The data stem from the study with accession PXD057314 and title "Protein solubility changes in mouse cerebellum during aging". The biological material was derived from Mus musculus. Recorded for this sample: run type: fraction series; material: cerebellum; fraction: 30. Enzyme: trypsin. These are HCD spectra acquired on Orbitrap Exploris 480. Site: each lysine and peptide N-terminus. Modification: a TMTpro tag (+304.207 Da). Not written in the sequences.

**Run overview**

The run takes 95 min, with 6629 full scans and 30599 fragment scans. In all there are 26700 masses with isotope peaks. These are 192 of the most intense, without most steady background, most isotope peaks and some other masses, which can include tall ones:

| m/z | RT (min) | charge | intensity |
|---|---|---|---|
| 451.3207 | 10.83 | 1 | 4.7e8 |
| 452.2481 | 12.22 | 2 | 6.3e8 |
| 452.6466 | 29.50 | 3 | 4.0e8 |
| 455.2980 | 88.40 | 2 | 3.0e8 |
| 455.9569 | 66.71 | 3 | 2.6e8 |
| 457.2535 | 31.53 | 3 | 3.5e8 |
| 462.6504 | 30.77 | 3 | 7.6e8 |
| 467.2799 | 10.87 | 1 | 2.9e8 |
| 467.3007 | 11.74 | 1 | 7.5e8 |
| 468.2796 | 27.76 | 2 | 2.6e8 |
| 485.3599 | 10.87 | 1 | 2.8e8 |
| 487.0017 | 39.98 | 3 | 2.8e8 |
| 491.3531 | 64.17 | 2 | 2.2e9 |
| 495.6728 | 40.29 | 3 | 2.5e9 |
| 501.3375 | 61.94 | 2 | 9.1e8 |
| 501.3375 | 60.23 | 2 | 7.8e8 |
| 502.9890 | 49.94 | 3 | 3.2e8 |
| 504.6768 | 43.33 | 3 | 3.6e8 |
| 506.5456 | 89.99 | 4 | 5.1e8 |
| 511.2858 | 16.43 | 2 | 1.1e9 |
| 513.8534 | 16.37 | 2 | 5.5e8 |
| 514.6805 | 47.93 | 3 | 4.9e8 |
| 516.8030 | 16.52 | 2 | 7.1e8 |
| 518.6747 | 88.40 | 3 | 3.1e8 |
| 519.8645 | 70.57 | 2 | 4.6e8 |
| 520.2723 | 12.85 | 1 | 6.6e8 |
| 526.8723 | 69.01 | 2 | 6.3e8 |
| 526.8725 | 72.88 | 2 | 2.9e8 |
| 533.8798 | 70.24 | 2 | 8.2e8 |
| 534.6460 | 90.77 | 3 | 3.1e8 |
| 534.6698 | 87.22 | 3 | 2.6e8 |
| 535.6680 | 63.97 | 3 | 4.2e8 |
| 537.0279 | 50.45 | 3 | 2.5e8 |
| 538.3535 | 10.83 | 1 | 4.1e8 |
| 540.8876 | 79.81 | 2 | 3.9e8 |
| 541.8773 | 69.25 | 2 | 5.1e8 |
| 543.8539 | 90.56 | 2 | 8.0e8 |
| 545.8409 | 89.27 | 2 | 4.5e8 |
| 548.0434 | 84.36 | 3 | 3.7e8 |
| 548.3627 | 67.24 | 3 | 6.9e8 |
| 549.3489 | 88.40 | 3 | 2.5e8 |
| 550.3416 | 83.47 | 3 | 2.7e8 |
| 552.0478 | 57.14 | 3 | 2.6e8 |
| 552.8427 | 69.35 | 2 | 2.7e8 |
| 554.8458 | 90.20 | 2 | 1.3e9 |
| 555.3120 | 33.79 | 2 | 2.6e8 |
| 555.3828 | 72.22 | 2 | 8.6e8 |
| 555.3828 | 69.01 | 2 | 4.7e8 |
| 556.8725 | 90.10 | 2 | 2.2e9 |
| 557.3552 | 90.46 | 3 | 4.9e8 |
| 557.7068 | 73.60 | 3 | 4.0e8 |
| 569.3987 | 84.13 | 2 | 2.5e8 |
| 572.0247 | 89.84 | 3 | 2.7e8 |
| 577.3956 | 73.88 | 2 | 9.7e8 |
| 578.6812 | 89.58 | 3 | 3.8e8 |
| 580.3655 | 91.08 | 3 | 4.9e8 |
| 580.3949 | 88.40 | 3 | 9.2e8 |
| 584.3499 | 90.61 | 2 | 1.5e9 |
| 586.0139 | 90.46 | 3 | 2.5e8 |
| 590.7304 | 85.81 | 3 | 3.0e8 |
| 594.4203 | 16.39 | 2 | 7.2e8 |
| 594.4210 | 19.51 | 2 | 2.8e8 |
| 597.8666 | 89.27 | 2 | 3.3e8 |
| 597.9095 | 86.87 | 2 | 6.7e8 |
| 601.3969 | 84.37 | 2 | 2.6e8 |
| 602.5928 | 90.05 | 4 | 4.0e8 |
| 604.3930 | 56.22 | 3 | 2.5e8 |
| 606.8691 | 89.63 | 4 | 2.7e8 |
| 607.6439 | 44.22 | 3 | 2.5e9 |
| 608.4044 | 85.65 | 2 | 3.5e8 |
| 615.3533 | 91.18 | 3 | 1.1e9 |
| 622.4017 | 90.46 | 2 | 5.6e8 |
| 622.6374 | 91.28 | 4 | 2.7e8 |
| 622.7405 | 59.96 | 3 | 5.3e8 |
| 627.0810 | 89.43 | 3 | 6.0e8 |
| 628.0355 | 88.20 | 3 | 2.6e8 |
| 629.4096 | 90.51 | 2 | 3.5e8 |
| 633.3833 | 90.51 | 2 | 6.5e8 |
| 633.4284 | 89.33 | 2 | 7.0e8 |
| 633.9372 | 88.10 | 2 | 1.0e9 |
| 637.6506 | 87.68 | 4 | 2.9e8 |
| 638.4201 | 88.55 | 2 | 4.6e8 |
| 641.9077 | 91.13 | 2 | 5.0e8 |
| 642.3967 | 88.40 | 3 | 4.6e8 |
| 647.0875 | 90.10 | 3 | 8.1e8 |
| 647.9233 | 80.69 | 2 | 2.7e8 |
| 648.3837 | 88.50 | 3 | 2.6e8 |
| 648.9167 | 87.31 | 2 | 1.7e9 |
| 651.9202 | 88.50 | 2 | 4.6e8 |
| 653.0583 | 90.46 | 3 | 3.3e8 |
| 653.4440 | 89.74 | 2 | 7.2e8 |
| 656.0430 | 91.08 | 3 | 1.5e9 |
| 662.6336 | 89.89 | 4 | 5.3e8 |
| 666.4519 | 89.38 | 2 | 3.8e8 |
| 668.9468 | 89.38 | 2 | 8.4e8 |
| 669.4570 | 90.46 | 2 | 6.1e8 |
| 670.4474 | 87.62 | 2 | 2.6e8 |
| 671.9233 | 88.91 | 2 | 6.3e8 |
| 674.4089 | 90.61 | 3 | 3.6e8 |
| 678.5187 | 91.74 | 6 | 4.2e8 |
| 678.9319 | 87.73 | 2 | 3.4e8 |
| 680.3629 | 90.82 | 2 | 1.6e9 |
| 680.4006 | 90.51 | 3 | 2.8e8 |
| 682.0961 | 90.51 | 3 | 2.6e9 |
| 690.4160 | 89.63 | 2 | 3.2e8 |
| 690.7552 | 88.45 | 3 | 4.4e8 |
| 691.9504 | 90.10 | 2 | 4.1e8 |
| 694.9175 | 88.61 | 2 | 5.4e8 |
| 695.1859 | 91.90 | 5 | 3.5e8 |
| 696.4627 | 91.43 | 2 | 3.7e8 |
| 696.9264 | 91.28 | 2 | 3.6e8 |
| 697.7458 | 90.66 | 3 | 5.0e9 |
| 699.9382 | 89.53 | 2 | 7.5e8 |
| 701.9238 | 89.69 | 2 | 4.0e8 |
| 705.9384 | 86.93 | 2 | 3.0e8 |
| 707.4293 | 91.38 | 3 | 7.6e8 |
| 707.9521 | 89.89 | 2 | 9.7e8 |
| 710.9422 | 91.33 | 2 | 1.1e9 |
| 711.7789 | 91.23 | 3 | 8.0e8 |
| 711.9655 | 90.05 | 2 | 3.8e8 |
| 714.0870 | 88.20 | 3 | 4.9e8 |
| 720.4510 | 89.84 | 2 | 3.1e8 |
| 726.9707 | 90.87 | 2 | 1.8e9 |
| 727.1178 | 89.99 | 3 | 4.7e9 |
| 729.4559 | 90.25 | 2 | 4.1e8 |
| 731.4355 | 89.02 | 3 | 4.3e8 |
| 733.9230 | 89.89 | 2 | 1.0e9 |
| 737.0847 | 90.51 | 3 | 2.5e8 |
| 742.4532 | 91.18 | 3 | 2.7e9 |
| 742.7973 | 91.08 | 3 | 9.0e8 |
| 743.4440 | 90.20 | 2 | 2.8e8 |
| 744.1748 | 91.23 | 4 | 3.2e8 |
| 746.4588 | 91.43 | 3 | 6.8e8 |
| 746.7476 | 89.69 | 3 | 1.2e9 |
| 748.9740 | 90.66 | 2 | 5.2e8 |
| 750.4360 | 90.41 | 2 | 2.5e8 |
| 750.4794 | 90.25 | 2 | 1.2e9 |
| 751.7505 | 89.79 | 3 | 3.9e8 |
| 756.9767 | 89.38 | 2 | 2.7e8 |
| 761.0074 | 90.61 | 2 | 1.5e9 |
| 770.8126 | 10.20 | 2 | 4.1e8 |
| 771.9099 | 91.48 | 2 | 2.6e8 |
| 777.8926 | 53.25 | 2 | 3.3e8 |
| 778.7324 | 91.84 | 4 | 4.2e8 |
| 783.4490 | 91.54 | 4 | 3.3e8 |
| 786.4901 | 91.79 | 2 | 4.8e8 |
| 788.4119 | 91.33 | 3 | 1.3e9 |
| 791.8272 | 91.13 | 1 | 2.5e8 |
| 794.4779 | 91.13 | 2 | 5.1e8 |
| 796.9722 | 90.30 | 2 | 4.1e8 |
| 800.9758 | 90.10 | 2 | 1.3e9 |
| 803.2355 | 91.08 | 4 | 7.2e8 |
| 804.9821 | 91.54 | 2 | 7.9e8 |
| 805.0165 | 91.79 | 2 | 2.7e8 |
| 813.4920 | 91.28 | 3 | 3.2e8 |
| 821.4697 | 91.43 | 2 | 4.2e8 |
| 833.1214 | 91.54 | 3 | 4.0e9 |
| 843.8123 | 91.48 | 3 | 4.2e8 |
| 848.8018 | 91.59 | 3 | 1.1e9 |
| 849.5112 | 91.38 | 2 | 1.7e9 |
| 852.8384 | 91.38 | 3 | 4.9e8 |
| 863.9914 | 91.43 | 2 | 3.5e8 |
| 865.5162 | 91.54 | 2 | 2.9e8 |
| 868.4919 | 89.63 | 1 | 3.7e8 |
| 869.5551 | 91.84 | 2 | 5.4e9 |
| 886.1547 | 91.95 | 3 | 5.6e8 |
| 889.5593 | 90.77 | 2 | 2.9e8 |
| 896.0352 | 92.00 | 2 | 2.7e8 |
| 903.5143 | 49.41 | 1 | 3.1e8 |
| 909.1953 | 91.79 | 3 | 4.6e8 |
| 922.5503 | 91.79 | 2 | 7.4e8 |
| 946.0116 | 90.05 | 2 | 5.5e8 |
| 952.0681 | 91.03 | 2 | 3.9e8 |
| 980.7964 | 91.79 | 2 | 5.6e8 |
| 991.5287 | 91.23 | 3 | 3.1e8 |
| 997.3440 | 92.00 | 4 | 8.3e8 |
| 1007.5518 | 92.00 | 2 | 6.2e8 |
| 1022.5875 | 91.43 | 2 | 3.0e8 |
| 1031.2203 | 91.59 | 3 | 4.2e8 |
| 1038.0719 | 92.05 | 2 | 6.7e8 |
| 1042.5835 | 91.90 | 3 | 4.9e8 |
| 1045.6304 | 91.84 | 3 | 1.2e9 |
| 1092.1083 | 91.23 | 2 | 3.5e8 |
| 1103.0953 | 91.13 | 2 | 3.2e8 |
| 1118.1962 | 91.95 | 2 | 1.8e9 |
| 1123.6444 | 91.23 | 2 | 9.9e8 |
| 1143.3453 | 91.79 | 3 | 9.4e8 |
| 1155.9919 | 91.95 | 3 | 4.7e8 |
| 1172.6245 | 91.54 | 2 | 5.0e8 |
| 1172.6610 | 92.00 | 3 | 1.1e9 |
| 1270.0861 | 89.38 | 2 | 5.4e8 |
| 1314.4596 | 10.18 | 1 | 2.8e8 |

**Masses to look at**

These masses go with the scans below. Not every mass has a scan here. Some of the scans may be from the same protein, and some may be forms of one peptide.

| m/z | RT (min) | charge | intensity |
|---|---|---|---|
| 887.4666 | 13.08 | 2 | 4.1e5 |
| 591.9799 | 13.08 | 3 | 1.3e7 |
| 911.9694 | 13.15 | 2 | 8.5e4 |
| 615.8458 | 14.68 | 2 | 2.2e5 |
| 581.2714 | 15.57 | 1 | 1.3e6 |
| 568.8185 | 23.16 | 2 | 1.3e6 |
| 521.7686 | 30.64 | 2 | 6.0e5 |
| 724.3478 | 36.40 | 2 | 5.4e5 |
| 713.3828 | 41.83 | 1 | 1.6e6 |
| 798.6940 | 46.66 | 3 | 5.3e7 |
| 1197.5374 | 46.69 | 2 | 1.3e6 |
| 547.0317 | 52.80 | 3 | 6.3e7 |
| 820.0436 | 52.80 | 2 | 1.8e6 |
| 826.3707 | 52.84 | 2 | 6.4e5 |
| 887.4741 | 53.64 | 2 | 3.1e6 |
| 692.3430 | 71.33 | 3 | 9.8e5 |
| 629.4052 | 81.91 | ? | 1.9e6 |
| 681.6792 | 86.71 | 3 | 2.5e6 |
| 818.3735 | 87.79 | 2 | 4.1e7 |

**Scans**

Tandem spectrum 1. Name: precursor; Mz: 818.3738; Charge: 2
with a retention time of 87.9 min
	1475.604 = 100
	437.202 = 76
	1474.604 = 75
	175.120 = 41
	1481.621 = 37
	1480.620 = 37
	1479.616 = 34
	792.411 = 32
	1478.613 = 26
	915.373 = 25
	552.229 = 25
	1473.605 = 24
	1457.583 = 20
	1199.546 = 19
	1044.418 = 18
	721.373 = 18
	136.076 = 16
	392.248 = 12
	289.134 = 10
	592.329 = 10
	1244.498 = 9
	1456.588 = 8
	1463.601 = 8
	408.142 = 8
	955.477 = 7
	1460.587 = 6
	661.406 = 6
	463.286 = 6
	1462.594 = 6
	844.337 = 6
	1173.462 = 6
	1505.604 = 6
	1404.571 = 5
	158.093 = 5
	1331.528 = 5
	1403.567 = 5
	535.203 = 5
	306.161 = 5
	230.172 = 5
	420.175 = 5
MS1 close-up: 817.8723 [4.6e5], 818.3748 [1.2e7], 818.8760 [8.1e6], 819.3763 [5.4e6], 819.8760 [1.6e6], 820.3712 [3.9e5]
What each peak is: 175.120 is y1 +R | 306.161 is y2 +M | 437.202 is y3 +M | 552.229 is y4 +D | 844.337 is y6 +YE | 915.373 is y7 +A | 1044.418 is y8 +E | 1173.462 is y9 +E | 1244.498 is y10 +A | 392.248 is b1 +S | 463.286 is b2 +A | 592.329 is b3 +E | 721.373 is b4 +E | 792.411 is b5 +A | 955.477 is b6 +Y | 1199.546 is b8 +ED | 158.093 is y1-NH3 | 289.134 is y2-NH3 | 420.175 is y3-NH3 | 535.203 is y4-NH3 | 408.142 is int YED | 136.076 is imm Y
Peptide candidates:
  SAEEAYEDMMR (confidence 99%)
From: Protein bassoon (Bsn, O88737)

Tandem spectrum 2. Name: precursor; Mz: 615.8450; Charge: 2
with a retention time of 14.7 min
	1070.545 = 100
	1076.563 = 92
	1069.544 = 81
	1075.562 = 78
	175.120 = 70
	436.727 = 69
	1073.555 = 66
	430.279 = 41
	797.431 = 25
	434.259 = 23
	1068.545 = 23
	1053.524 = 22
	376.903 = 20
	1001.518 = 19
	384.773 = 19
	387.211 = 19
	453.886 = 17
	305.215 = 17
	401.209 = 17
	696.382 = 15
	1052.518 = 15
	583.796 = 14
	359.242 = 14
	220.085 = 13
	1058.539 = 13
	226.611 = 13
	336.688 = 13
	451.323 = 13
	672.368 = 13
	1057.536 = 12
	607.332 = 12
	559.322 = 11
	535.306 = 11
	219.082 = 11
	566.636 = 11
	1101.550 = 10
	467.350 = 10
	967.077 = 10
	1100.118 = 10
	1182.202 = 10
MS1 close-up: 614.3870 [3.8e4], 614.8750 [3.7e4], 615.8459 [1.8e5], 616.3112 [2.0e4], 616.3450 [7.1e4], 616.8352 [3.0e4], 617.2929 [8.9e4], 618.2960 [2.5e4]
What each peak is: 175.120 is y1 +R | 359.242 is y3 +LA | 430.279 is y4 +A | 559.322 is y5 +E | 696.382 is y6 +H | 797.431 is y7 +T | 434.259 is b1 +E | 535.306 is b2 +T | 672.368 is b3 +H | 401.209 is b4²⁺ +E | 436.727 is b5²⁺ +A | 607.332 is prec-NH3²⁺ | 305.215 is whole tag
Peptide candidates:
  ETHEALAR (confidence 99%)
From: Mitotic spindle assembly checkpoint protein MAD1 (Mad1l1, Q9WTX8)

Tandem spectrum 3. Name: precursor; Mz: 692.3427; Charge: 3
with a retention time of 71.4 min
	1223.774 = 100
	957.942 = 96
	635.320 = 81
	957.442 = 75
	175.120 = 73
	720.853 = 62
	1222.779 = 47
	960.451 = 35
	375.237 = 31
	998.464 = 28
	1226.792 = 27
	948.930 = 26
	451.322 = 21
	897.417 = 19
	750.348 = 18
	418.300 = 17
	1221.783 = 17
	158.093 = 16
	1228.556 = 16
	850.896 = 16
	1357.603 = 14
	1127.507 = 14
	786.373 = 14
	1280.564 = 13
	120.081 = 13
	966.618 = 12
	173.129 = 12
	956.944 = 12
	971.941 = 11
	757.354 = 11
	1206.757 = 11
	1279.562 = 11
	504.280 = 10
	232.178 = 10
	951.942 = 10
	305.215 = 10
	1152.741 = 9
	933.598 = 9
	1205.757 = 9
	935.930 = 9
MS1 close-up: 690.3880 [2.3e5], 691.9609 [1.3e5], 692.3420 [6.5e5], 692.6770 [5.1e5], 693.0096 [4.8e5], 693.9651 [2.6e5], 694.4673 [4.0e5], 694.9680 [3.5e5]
What each peak is: 175.120 is y1 +R | 375.237 is y3 +SL | 504.280 is y4 +E | 635.320 is y5 +M | 750.348 is y6 +D | 897.417 is y7 +F | 998.464 is y8 +T | 1127.507 is y9 +E | 1228.556 is y10 +T | 1357.603 is y11 +E | 757.354 is y12²⁺ +R | 720.853 is b9²⁺ | 786.373 is b10²⁺ +M | 850.896 is b11²⁺ +E | 158.093 is y1-NH3 | 120.081 is imm F | 305.215 is whole tag
Peptide candidates:
  QERETETFDMESLR (confidence 99%)
From: Serine/threonine-protein kinase TAO3 (Taok3, Q8BYC6)

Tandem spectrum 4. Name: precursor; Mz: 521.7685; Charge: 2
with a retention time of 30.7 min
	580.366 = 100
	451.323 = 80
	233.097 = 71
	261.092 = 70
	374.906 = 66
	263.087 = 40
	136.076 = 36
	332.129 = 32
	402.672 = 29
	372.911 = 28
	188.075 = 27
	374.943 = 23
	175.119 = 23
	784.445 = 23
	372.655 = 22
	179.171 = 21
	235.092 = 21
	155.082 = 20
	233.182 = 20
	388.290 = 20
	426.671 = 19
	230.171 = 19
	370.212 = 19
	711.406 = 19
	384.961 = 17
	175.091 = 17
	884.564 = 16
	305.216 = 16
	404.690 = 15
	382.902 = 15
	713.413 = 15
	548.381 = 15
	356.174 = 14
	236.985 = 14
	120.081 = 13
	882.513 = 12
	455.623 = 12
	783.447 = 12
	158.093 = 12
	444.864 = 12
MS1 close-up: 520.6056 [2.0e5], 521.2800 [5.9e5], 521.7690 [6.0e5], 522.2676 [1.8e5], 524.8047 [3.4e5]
What each peak is: nothing assigned
Peptide candidates: unassigned

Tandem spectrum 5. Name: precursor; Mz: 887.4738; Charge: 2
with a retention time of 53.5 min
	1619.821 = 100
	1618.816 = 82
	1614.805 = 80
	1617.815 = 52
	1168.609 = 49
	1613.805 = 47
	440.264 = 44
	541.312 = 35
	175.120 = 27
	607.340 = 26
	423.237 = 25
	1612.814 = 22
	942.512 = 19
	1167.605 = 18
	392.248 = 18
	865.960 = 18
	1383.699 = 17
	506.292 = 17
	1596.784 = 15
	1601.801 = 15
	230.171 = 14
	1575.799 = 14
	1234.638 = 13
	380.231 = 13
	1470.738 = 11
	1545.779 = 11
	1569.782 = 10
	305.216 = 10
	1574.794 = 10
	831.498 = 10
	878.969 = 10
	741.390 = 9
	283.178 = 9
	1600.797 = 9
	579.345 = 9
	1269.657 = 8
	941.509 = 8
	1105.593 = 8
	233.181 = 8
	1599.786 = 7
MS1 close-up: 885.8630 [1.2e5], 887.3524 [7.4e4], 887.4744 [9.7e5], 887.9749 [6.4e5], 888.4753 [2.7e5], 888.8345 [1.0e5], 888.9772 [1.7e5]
What each peak is: 175.120 is y1 +R | 440.264 is y4 +PPA | 541.312 is y5 +T | 741.390 is y7 +AE | 941.509 is y9 +SI | 1167.605 is y11 +PE | 392.248 is b1 +S | 506.292 is b2 +N | 607.340 is b3 +T | 423.237 is y4-NH3 | 579.345 is a3 | 305.216 is whole tag
Peptide candidates:
  SNTPESIAETPPAR (confidence 99%)
From: Insulin receptor substrate 2 (Irs2, P81122)

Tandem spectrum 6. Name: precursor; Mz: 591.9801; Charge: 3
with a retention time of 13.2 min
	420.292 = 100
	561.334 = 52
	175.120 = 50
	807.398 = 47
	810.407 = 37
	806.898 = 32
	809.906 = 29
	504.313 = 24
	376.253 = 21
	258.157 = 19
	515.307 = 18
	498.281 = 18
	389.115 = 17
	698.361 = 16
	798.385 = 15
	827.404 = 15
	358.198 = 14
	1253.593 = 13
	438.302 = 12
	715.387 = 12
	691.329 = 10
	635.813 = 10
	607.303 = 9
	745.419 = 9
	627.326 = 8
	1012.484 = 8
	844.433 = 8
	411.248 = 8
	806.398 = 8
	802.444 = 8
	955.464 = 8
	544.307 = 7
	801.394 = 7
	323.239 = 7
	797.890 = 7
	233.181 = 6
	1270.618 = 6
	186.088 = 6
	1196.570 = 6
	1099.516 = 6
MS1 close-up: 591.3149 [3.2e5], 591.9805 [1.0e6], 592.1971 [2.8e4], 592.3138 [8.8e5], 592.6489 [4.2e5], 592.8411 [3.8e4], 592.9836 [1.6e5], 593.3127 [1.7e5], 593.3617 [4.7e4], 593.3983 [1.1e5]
What each peak is: 175.120 is y1 +R | 515.307 is y4 +SPR | 258.157 is y4²⁺ | 715.387 is y6 +AE | 358.198 is y6²⁺ | 844.433 is y7 +E | 607.303 is y11²⁺ | 1270.618 is y12 +G | 635.813 is y12²⁺ | 376.253 is b1 +A | 504.313 is b2 +Q | 561.334 is b3 +G | 745.419 is b5 +PS | 802.444 is b6 +G | 411.248 is y3-NH3 | 498.281 is y4-NH3 | 627.326 is y5-NH3 | 698.361 is y6-NH3 | 827.404 is y7-NH3 | 955.464 is y8-NH3 | 1012.484 is y9-NH3 | 1099.516 is y10-NH3 | 1196.570 is y11-NH3 | 1253.593 is y12-NH3 | 691.329 is y13-NH3²⁺ | 544.307 is b3-NH3 | 186.088 is int QG
Peptide candidates:
  AQGPSGQEAESPRR (confidence 99%)
From: Protein bassoon (Bsn, O88737)

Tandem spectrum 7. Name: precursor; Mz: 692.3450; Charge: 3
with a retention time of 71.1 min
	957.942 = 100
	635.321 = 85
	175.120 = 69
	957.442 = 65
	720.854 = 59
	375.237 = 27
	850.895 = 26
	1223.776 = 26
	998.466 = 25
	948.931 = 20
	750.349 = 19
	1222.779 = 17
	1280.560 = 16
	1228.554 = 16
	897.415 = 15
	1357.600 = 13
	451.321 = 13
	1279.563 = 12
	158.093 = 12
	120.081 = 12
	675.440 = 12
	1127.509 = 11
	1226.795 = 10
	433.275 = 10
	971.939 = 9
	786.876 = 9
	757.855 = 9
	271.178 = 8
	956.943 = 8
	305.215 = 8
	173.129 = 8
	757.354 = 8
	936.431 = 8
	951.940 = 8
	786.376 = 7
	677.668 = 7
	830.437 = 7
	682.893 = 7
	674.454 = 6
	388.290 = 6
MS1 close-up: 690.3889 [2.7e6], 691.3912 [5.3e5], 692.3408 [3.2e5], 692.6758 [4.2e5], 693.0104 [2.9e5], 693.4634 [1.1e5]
The same precursor as scan 3 and at about the same time. The peaks in common include that scan's y5, y6, y7, y8, y9, y10, y11 and y12²⁺.
What each peak is: 175.120 is y1 +R | 375.237 is y3 +SL | 635.321 is y5 +ME | 750.349 is y6 +D | 897.415 is y7 +F | 998.466 is y8 +T | 1127.509 is y9 +E | 1228.554 is y10 +T | 1357.600 is y11 +E | 757.354 is y12²⁺ +R | 433.275 is b1 +Q | 720.854 is b9²⁺ | 786.376 is b10²⁺ +M | 850.895 is b11²⁺ +E | 158.093 is y1-NH3 | 271.178 is y2-NH3 | 830.437 is b4-NH3 | 120.081 is imm F | 305.215 is whole tag | 757.855 is y12²⁺ 13C | 786.876 is b10²⁺ 13C
Peptide candidates:
  QERETETFDMESLR (confidence 99%)
From: Serine/threonine-protein kinase TAO3 (Taok3, Q8BYC6)

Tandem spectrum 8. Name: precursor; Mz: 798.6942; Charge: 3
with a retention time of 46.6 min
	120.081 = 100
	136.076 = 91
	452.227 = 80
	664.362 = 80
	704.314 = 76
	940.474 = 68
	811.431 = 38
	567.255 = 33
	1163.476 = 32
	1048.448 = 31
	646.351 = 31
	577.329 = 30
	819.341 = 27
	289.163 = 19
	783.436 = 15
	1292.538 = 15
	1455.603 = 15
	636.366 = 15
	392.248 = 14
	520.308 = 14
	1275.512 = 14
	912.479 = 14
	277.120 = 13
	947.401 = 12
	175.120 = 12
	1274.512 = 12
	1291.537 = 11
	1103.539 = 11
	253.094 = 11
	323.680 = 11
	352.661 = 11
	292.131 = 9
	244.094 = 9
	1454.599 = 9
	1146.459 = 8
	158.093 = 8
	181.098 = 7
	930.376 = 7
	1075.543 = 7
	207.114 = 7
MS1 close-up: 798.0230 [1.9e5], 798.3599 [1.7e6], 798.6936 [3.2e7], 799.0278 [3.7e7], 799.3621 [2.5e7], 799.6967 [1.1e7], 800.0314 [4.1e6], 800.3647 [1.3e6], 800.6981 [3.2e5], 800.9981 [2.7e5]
What each peak is: 175.120 is y1 +R | 289.163 is y3 +GG | 452.227 is y4 +Y | 567.255 is y5 +D | 704.314 is y6 +H | 352.661 is y6²⁺ | 819.341 is y7 +D | 947.401 is y8 +Q | 1048.448 is y9 +T | 1163.476 is y10 +D | 1291.537 is y11 +Q | 1454.599 is y12 +Y | 392.248 is b1 +S | 520.308 is b2 +Q | 577.329 is b3 +G | 664.362 is b4 +S | 811.431 is b5 +F | 940.474 is b6 +E | 1103.539 is b7 +Y | 158.093 is y1-NH3 | 930.376 is y8-NH3 | 1146.459 is y10-NH3 | 1274.512 is y11-NH3 | 646.351 is b4-H2O | 636.366 is a4 | 783.436 is a5 | 912.479 is a6 | 1075.543 is a7 | 244.094 is int QD | 253.094 is int DH | 277.120 is int FE | 292.131 is int YQ | 120.081 is imm F | 136.076 is imm Y | 1275.512 is y11-NH3 13C | 1292.538 is y11 13C | 1455.603 is y12 13C
Peptide candidates:
  SQGSFEYQDTQDHDYGGR (confidence 99%)
From: Protein bassoon (Bsn, O88737)

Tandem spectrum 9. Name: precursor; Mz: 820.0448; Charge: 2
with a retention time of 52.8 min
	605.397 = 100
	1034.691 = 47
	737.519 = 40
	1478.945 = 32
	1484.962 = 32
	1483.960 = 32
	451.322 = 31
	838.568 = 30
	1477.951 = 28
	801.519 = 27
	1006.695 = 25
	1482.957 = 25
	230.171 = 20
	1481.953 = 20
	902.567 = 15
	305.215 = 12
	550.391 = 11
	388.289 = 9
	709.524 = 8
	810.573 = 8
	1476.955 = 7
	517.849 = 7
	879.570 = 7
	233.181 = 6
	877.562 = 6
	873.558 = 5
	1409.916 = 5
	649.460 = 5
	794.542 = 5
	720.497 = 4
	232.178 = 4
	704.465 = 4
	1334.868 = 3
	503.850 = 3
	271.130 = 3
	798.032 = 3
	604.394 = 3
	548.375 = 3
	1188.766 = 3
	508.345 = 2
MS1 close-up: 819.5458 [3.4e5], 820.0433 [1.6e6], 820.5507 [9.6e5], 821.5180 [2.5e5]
What each peak is: 451.322 is y1 +K | 508.345 is y2 +G | 605.397 is y3 +P | 704.465 is y4 +V | 801.519 is y5 +P | 902.567 is y6 +T | 737.519 is b1 +K | 838.568 is b2 +T | 1034.691 is b4 +PV | 517.849 is b4²⁺ | 1188.766 is b6 +PG | 709.524 is a1 | 810.573 is a2 | 1006.695 is a4 | 305.215 is whole tag
Peptide candidates:
  KTPVPGK (confidence 99%)
From: Ras-related protein Rap-1b (Rap1b, Q99JI6)

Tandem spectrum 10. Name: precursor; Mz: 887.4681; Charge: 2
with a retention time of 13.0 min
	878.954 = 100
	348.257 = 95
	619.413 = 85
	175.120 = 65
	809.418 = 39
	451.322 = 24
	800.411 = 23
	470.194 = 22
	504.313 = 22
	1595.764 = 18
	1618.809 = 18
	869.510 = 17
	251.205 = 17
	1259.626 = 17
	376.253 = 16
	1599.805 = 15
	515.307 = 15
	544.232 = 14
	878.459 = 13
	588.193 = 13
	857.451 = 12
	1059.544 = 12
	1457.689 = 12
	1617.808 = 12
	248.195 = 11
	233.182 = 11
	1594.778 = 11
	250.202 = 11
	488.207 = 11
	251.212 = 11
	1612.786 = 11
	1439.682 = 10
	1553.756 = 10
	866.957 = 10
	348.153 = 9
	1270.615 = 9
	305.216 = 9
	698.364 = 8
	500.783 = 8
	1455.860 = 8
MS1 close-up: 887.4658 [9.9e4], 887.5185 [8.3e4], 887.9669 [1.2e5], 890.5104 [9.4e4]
The same neutral mass as scan 6, in a different charge state and at about the same time. Shared peaks include scan 6's b1, b2, y1, y4 and y12.
What each peak is: 175.120 is y1 +R | 515.307 is y4 +SPR | 1270.615 is y12 | 376.253 is b1 +A | 504.313 is b2 +Q | 1059.544 is b8 | 1259.626 is b10 +AE | 1599.805 is b13 +SPR | 800.411 is b13²⁺ | 698.364 is y6-NH3 | 348.257 is a1 | 878.459 is prec-H2O²⁺ | 878.954 is prec-NH3²⁺ | 305.216 is whole tag
Peptide candidates:
  AQGPSGQEAESPRR (confidence 90%)
From: Protein bassoon (Bsn, O88737)

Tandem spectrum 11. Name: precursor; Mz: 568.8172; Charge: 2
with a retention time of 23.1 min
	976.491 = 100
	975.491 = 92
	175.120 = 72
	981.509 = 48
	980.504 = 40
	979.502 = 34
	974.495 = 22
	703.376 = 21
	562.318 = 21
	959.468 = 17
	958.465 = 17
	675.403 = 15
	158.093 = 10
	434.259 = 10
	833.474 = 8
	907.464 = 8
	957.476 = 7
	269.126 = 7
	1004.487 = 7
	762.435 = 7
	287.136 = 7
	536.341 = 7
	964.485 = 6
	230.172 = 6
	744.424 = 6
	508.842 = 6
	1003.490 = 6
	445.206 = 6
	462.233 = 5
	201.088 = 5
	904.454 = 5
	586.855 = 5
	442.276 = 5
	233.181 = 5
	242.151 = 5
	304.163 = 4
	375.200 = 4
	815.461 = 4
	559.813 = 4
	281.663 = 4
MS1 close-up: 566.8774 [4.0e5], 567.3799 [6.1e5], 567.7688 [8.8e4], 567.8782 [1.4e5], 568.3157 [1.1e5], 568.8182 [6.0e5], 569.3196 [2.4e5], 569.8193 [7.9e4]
What each peak is: 175.120 is y1 +R | 304.163 is y2 +E | 375.200 is y3 +A | 462.233 is y4 +S | 703.376 is y6 +QL | 434.259 is b1 +E | 562.318 is b2 +Q | 675.403 is b3 +L | 762.435 is b4 +S | 833.474 is b5 +A | 158.093 is y1-NH3 | 287.136 is y2-NH3 | 445.206 is y4-NH3 | 744.424 is b4-H2O | 815.461 is b5-H2O | 559.813 is prec-H2O²⁺
Peptide candidates:
  EQLSAER (confidence 99%)
From: Structural maintenance of chromosomes protein 3 (Smc3, Q9CW03)

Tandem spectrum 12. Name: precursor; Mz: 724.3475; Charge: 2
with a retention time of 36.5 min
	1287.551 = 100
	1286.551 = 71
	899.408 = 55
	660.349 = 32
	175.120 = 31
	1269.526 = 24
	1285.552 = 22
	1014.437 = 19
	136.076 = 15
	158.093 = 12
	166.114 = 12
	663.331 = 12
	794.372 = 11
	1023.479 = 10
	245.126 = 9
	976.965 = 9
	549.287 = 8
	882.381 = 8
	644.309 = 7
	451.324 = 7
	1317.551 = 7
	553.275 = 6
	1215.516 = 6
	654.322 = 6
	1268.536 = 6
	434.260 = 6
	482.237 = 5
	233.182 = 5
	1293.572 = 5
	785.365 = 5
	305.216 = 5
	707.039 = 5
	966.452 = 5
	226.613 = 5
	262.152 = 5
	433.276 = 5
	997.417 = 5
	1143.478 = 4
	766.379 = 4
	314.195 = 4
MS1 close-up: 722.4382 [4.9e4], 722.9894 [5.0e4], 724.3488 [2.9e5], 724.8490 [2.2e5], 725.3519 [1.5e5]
What each peak is: 175.120 is y1 +R | 262.152 is y2 +S | 482.237 is y4 +GY | 553.275 is y5 +A | 654.322 is y6 +T | 785.365 is y7 +M | 899.408 is y8 +N | 1014.437 is y9 +D | 434.260 is b1 +E | 549.287 is b2 +D | 663.331 is b3 +N | 794.372 is b4 +M | 966.452 is b6 +TA | 1023.479 is b7 +G | 158.093 is y1-NH3 | 245.126 is y2-NH3 | 882.381 is y8-NH3 | 997.417 is y9-NH3 | 766.379 is a4 | 136.076 is imm Y | 305.216 is whole tag
Peptide candidates:
  EDNMTAGYSR (confidence 99%)
From: RIKEN cDNA 1500009L16 gene (1500009L16Rik, A0A1W2P6X0)

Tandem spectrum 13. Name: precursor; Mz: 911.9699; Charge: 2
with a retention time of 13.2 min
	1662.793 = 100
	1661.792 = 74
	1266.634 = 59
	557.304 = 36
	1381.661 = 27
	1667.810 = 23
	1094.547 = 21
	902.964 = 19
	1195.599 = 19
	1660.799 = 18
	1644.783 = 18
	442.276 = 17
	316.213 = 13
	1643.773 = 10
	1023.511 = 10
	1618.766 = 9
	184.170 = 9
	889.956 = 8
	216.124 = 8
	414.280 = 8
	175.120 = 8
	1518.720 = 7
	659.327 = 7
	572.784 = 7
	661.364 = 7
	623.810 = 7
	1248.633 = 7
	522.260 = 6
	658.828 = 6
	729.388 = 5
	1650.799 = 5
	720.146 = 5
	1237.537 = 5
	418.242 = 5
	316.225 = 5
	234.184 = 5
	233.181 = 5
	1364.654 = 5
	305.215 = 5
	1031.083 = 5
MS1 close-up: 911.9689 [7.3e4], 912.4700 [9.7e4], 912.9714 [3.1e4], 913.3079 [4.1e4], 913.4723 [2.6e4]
What each peak is: 175.120 is y1 +R | 418.242 is y4 +ATA | 661.364 is y7 +TAA | 1023.511 is y11 | 1094.547 is y12 +A | 1195.599 is y13 +T | 1266.634 is y14 +A | 1381.661 is y15 +D | 442.276 is b1 +H | 557.304 is b2 +D | 729.388 is b4 +AT | 1248.633 is y14-H2O | 522.260 is b8-H2O²⁺ | 572.784 is b9-H2O²⁺ | 658.828 is b11-H2O²⁺ | 414.280 is a1 | 902.964 is prec-H2O²⁺ | 305.215 is whole tag | 659.327 is b11-H2O²⁺ 13C
Peptide candidates:
  HDATASSSTTAAATAR (confidence 99%)
From: Protein bassoon (Bsn, O88737)

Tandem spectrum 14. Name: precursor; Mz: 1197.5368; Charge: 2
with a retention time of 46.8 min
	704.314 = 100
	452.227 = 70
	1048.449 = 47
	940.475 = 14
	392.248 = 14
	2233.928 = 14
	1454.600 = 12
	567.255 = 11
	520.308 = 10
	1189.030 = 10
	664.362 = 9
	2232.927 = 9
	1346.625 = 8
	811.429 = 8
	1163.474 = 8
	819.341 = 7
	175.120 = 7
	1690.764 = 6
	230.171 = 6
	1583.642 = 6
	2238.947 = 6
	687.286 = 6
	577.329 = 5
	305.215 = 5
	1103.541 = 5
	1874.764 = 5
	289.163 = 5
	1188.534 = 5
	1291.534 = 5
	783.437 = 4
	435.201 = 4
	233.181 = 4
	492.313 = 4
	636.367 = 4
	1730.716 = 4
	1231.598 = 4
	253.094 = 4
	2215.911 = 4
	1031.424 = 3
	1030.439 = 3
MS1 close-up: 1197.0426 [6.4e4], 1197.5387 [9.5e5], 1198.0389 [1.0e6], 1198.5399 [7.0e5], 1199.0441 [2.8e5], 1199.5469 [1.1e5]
The same neutral mass as scan 8, at another charge and at about the same time. Recurring here: scan 8's y4, y5, y6, y7, y9, y10, y11 and y12.
What each peak is: 175.120 is y1 +R | 289.163 is y3 +GG | 452.227 is y4 +Y | 567.255 is y5 +D | 704.314 is y6 +H | 819.341 is y7 +D | 1048.449 is y9 +TQ | 1163.474 is y10 +D | 1291.534 is y11 +Q | 1454.600 is y12 +Y | 1583.642 is y13 +E | 1730.716 is y14 +F | 1874.764 is y16 +GS | 392.248 is b1 +S | 520.308 is b2 +Q | 577.329 is b3 +G | 664.362 is b4 +S | 811.429 is b5 +F | 940.475 is b6 +E | 1103.541 is b7 +Y | 1231.598 is b8 +Q | 1346.625 is b9 +D | 1690.764 is b12 +TQD | 435.201 is y4-NH3 | 687.286 is y6-NH3 | 1030.439 is y9-H2O | 1031.424 is y9-NH3 | 492.313 is a2 | 636.367 is a4 | 783.437 is a5 | 1188.534 is prec-H2O²⁺ | 1189.030 is prec-NH3²⁺ | 253.094 is int DH | 305.215 is whole tag
Peptide candidates:
  SQGSFEYQDTQDHDYGGR (confidence 99%)
From: Protein bassoon (Bsn, O88737)

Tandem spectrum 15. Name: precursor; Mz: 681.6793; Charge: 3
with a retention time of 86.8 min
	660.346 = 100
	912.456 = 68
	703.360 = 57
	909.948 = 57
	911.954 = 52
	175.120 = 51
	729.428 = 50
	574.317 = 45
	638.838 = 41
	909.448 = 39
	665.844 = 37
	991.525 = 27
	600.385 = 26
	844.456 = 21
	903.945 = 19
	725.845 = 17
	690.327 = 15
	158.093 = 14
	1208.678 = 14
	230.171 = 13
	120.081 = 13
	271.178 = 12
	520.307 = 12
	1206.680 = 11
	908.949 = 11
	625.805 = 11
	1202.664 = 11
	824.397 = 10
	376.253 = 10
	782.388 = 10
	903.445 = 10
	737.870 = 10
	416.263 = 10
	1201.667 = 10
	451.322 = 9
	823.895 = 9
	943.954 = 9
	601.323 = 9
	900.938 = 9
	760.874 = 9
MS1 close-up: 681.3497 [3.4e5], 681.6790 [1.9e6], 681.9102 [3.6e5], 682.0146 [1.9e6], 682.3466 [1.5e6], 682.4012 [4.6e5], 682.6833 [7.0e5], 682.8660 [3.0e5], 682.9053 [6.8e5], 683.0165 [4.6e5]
What each peak is: 175.120 is y1 +R | 416.263 is y3 +QL | 600.385 is y5 +AI | 729.428 is y6 +E | 844.456 is y7 +D | 991.525 is y8 +F | 574.317 is y9²⁺ +R | 638.838 is y10²⁺ +E | 703.360 is y11²⁺ +E | 760.874 is y12²⁺ +D | 376.253 is b1 +A | 158.093 is y1-NH3 | 271.178 is y2-NH3 | 660.346 is prec-CH4SO³⁺ | 120.081 is imm F
Peptide candidates:
  AM(ox)DEERFDEAIQLR (confidence 99%)
From: ATP-dependent 6-phosphofructokinase, liver type (Pfkl, P12382)

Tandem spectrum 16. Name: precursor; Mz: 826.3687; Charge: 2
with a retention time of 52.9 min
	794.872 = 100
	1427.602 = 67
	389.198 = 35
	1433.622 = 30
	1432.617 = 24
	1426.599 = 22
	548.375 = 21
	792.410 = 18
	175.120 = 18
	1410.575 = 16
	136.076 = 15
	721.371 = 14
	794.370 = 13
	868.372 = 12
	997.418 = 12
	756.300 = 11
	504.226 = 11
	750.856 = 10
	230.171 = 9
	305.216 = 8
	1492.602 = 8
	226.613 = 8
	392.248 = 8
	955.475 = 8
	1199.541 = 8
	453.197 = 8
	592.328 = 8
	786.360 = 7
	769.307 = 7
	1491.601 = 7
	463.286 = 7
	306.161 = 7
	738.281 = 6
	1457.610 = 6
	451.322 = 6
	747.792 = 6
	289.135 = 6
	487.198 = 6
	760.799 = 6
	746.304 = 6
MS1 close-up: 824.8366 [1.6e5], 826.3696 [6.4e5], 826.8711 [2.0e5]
Against scan 1, the neutral mass is about 15.99 Da heavier. Shared peaks include scan 1's b2, b3, b4, b5, b6, b8, y1 and y2. Moved by the same mass: scan 1's y3 to 453.197.
What each peak is: 175.120 is y1 +R | 306.161 is y2 +M | 453.197 is y3 +M(ox) | 392.248 is b1 +S | 463.286 is b2 +A | 592.328 is b3 +E | 721.371 is b4 +E | 792.410 is b5 +A | 955.475 is b6 +Y | 1199.541 is b8 +ED | 289.135 is y2-NH3 | 389.198 is y3-CH4SO | 504.226 is y4-CH4SO | 794.370 is prec-CH4SO²⁺ | 136.076 is imm Y | 305.216 is whole tag
Peptide candidates:
  SAEEAYEDM(ox)MR (confidence 98%)
From: Protein bassoon (Bsn, O88737)

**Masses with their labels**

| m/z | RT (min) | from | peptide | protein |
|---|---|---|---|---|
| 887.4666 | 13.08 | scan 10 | AQGPSGQEAESPRR | Bsn |
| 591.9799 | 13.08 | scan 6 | AQGPSGQEAESPRR | Bsn |
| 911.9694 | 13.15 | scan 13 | HDATASSSTTAAATAR | Bsn |
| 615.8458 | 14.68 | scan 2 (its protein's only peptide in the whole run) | ETHEALAR | Mad1l1 (rests on one peptide) |
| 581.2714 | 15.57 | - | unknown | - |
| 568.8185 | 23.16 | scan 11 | EQLSAER | Smc3 |
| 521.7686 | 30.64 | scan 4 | unknown | - |
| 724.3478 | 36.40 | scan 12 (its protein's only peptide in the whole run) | EDNMTAGYSR | RIKEN cDNA 1500009L16 gene (A0A1W2P6X0) (rests on one peptide) |
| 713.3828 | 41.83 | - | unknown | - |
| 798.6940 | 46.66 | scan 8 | SQGSFEYQDTQDHDYGGR | Bsn |
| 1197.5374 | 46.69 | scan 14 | SQGSFEYQDTQDHDYGGR | Bsn |
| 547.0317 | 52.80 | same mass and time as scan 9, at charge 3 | KTPVPGK | Rap1b |
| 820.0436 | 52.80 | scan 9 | KTPVPGK | Rap1b |
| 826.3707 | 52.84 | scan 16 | SAEEAYEDM(ox)MR | Bsn |
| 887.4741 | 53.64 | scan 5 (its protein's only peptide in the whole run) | SNTPESIAETPPAR | Irs2 (rests on one peptide) |
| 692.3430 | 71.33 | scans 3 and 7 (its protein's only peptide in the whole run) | QERETETFDMESLR | Taok3 (rests on one peptide) |
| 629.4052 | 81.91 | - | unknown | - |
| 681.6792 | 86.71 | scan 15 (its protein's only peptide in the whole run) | AM(ox)DEERFDEAIQLR | Pfkl (rests on one peptide) |
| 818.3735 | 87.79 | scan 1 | SAEEAYEDMMR | Bsn |

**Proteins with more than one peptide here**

- Scans 1, 6, 8, 10, 13, 14 and 16: 4 peptides of Protein bassoon (Bsn, O88737). These scans cover residues 111-124, 1193-1203, 1233-1250 and 2653-2668 of its 3942 residues.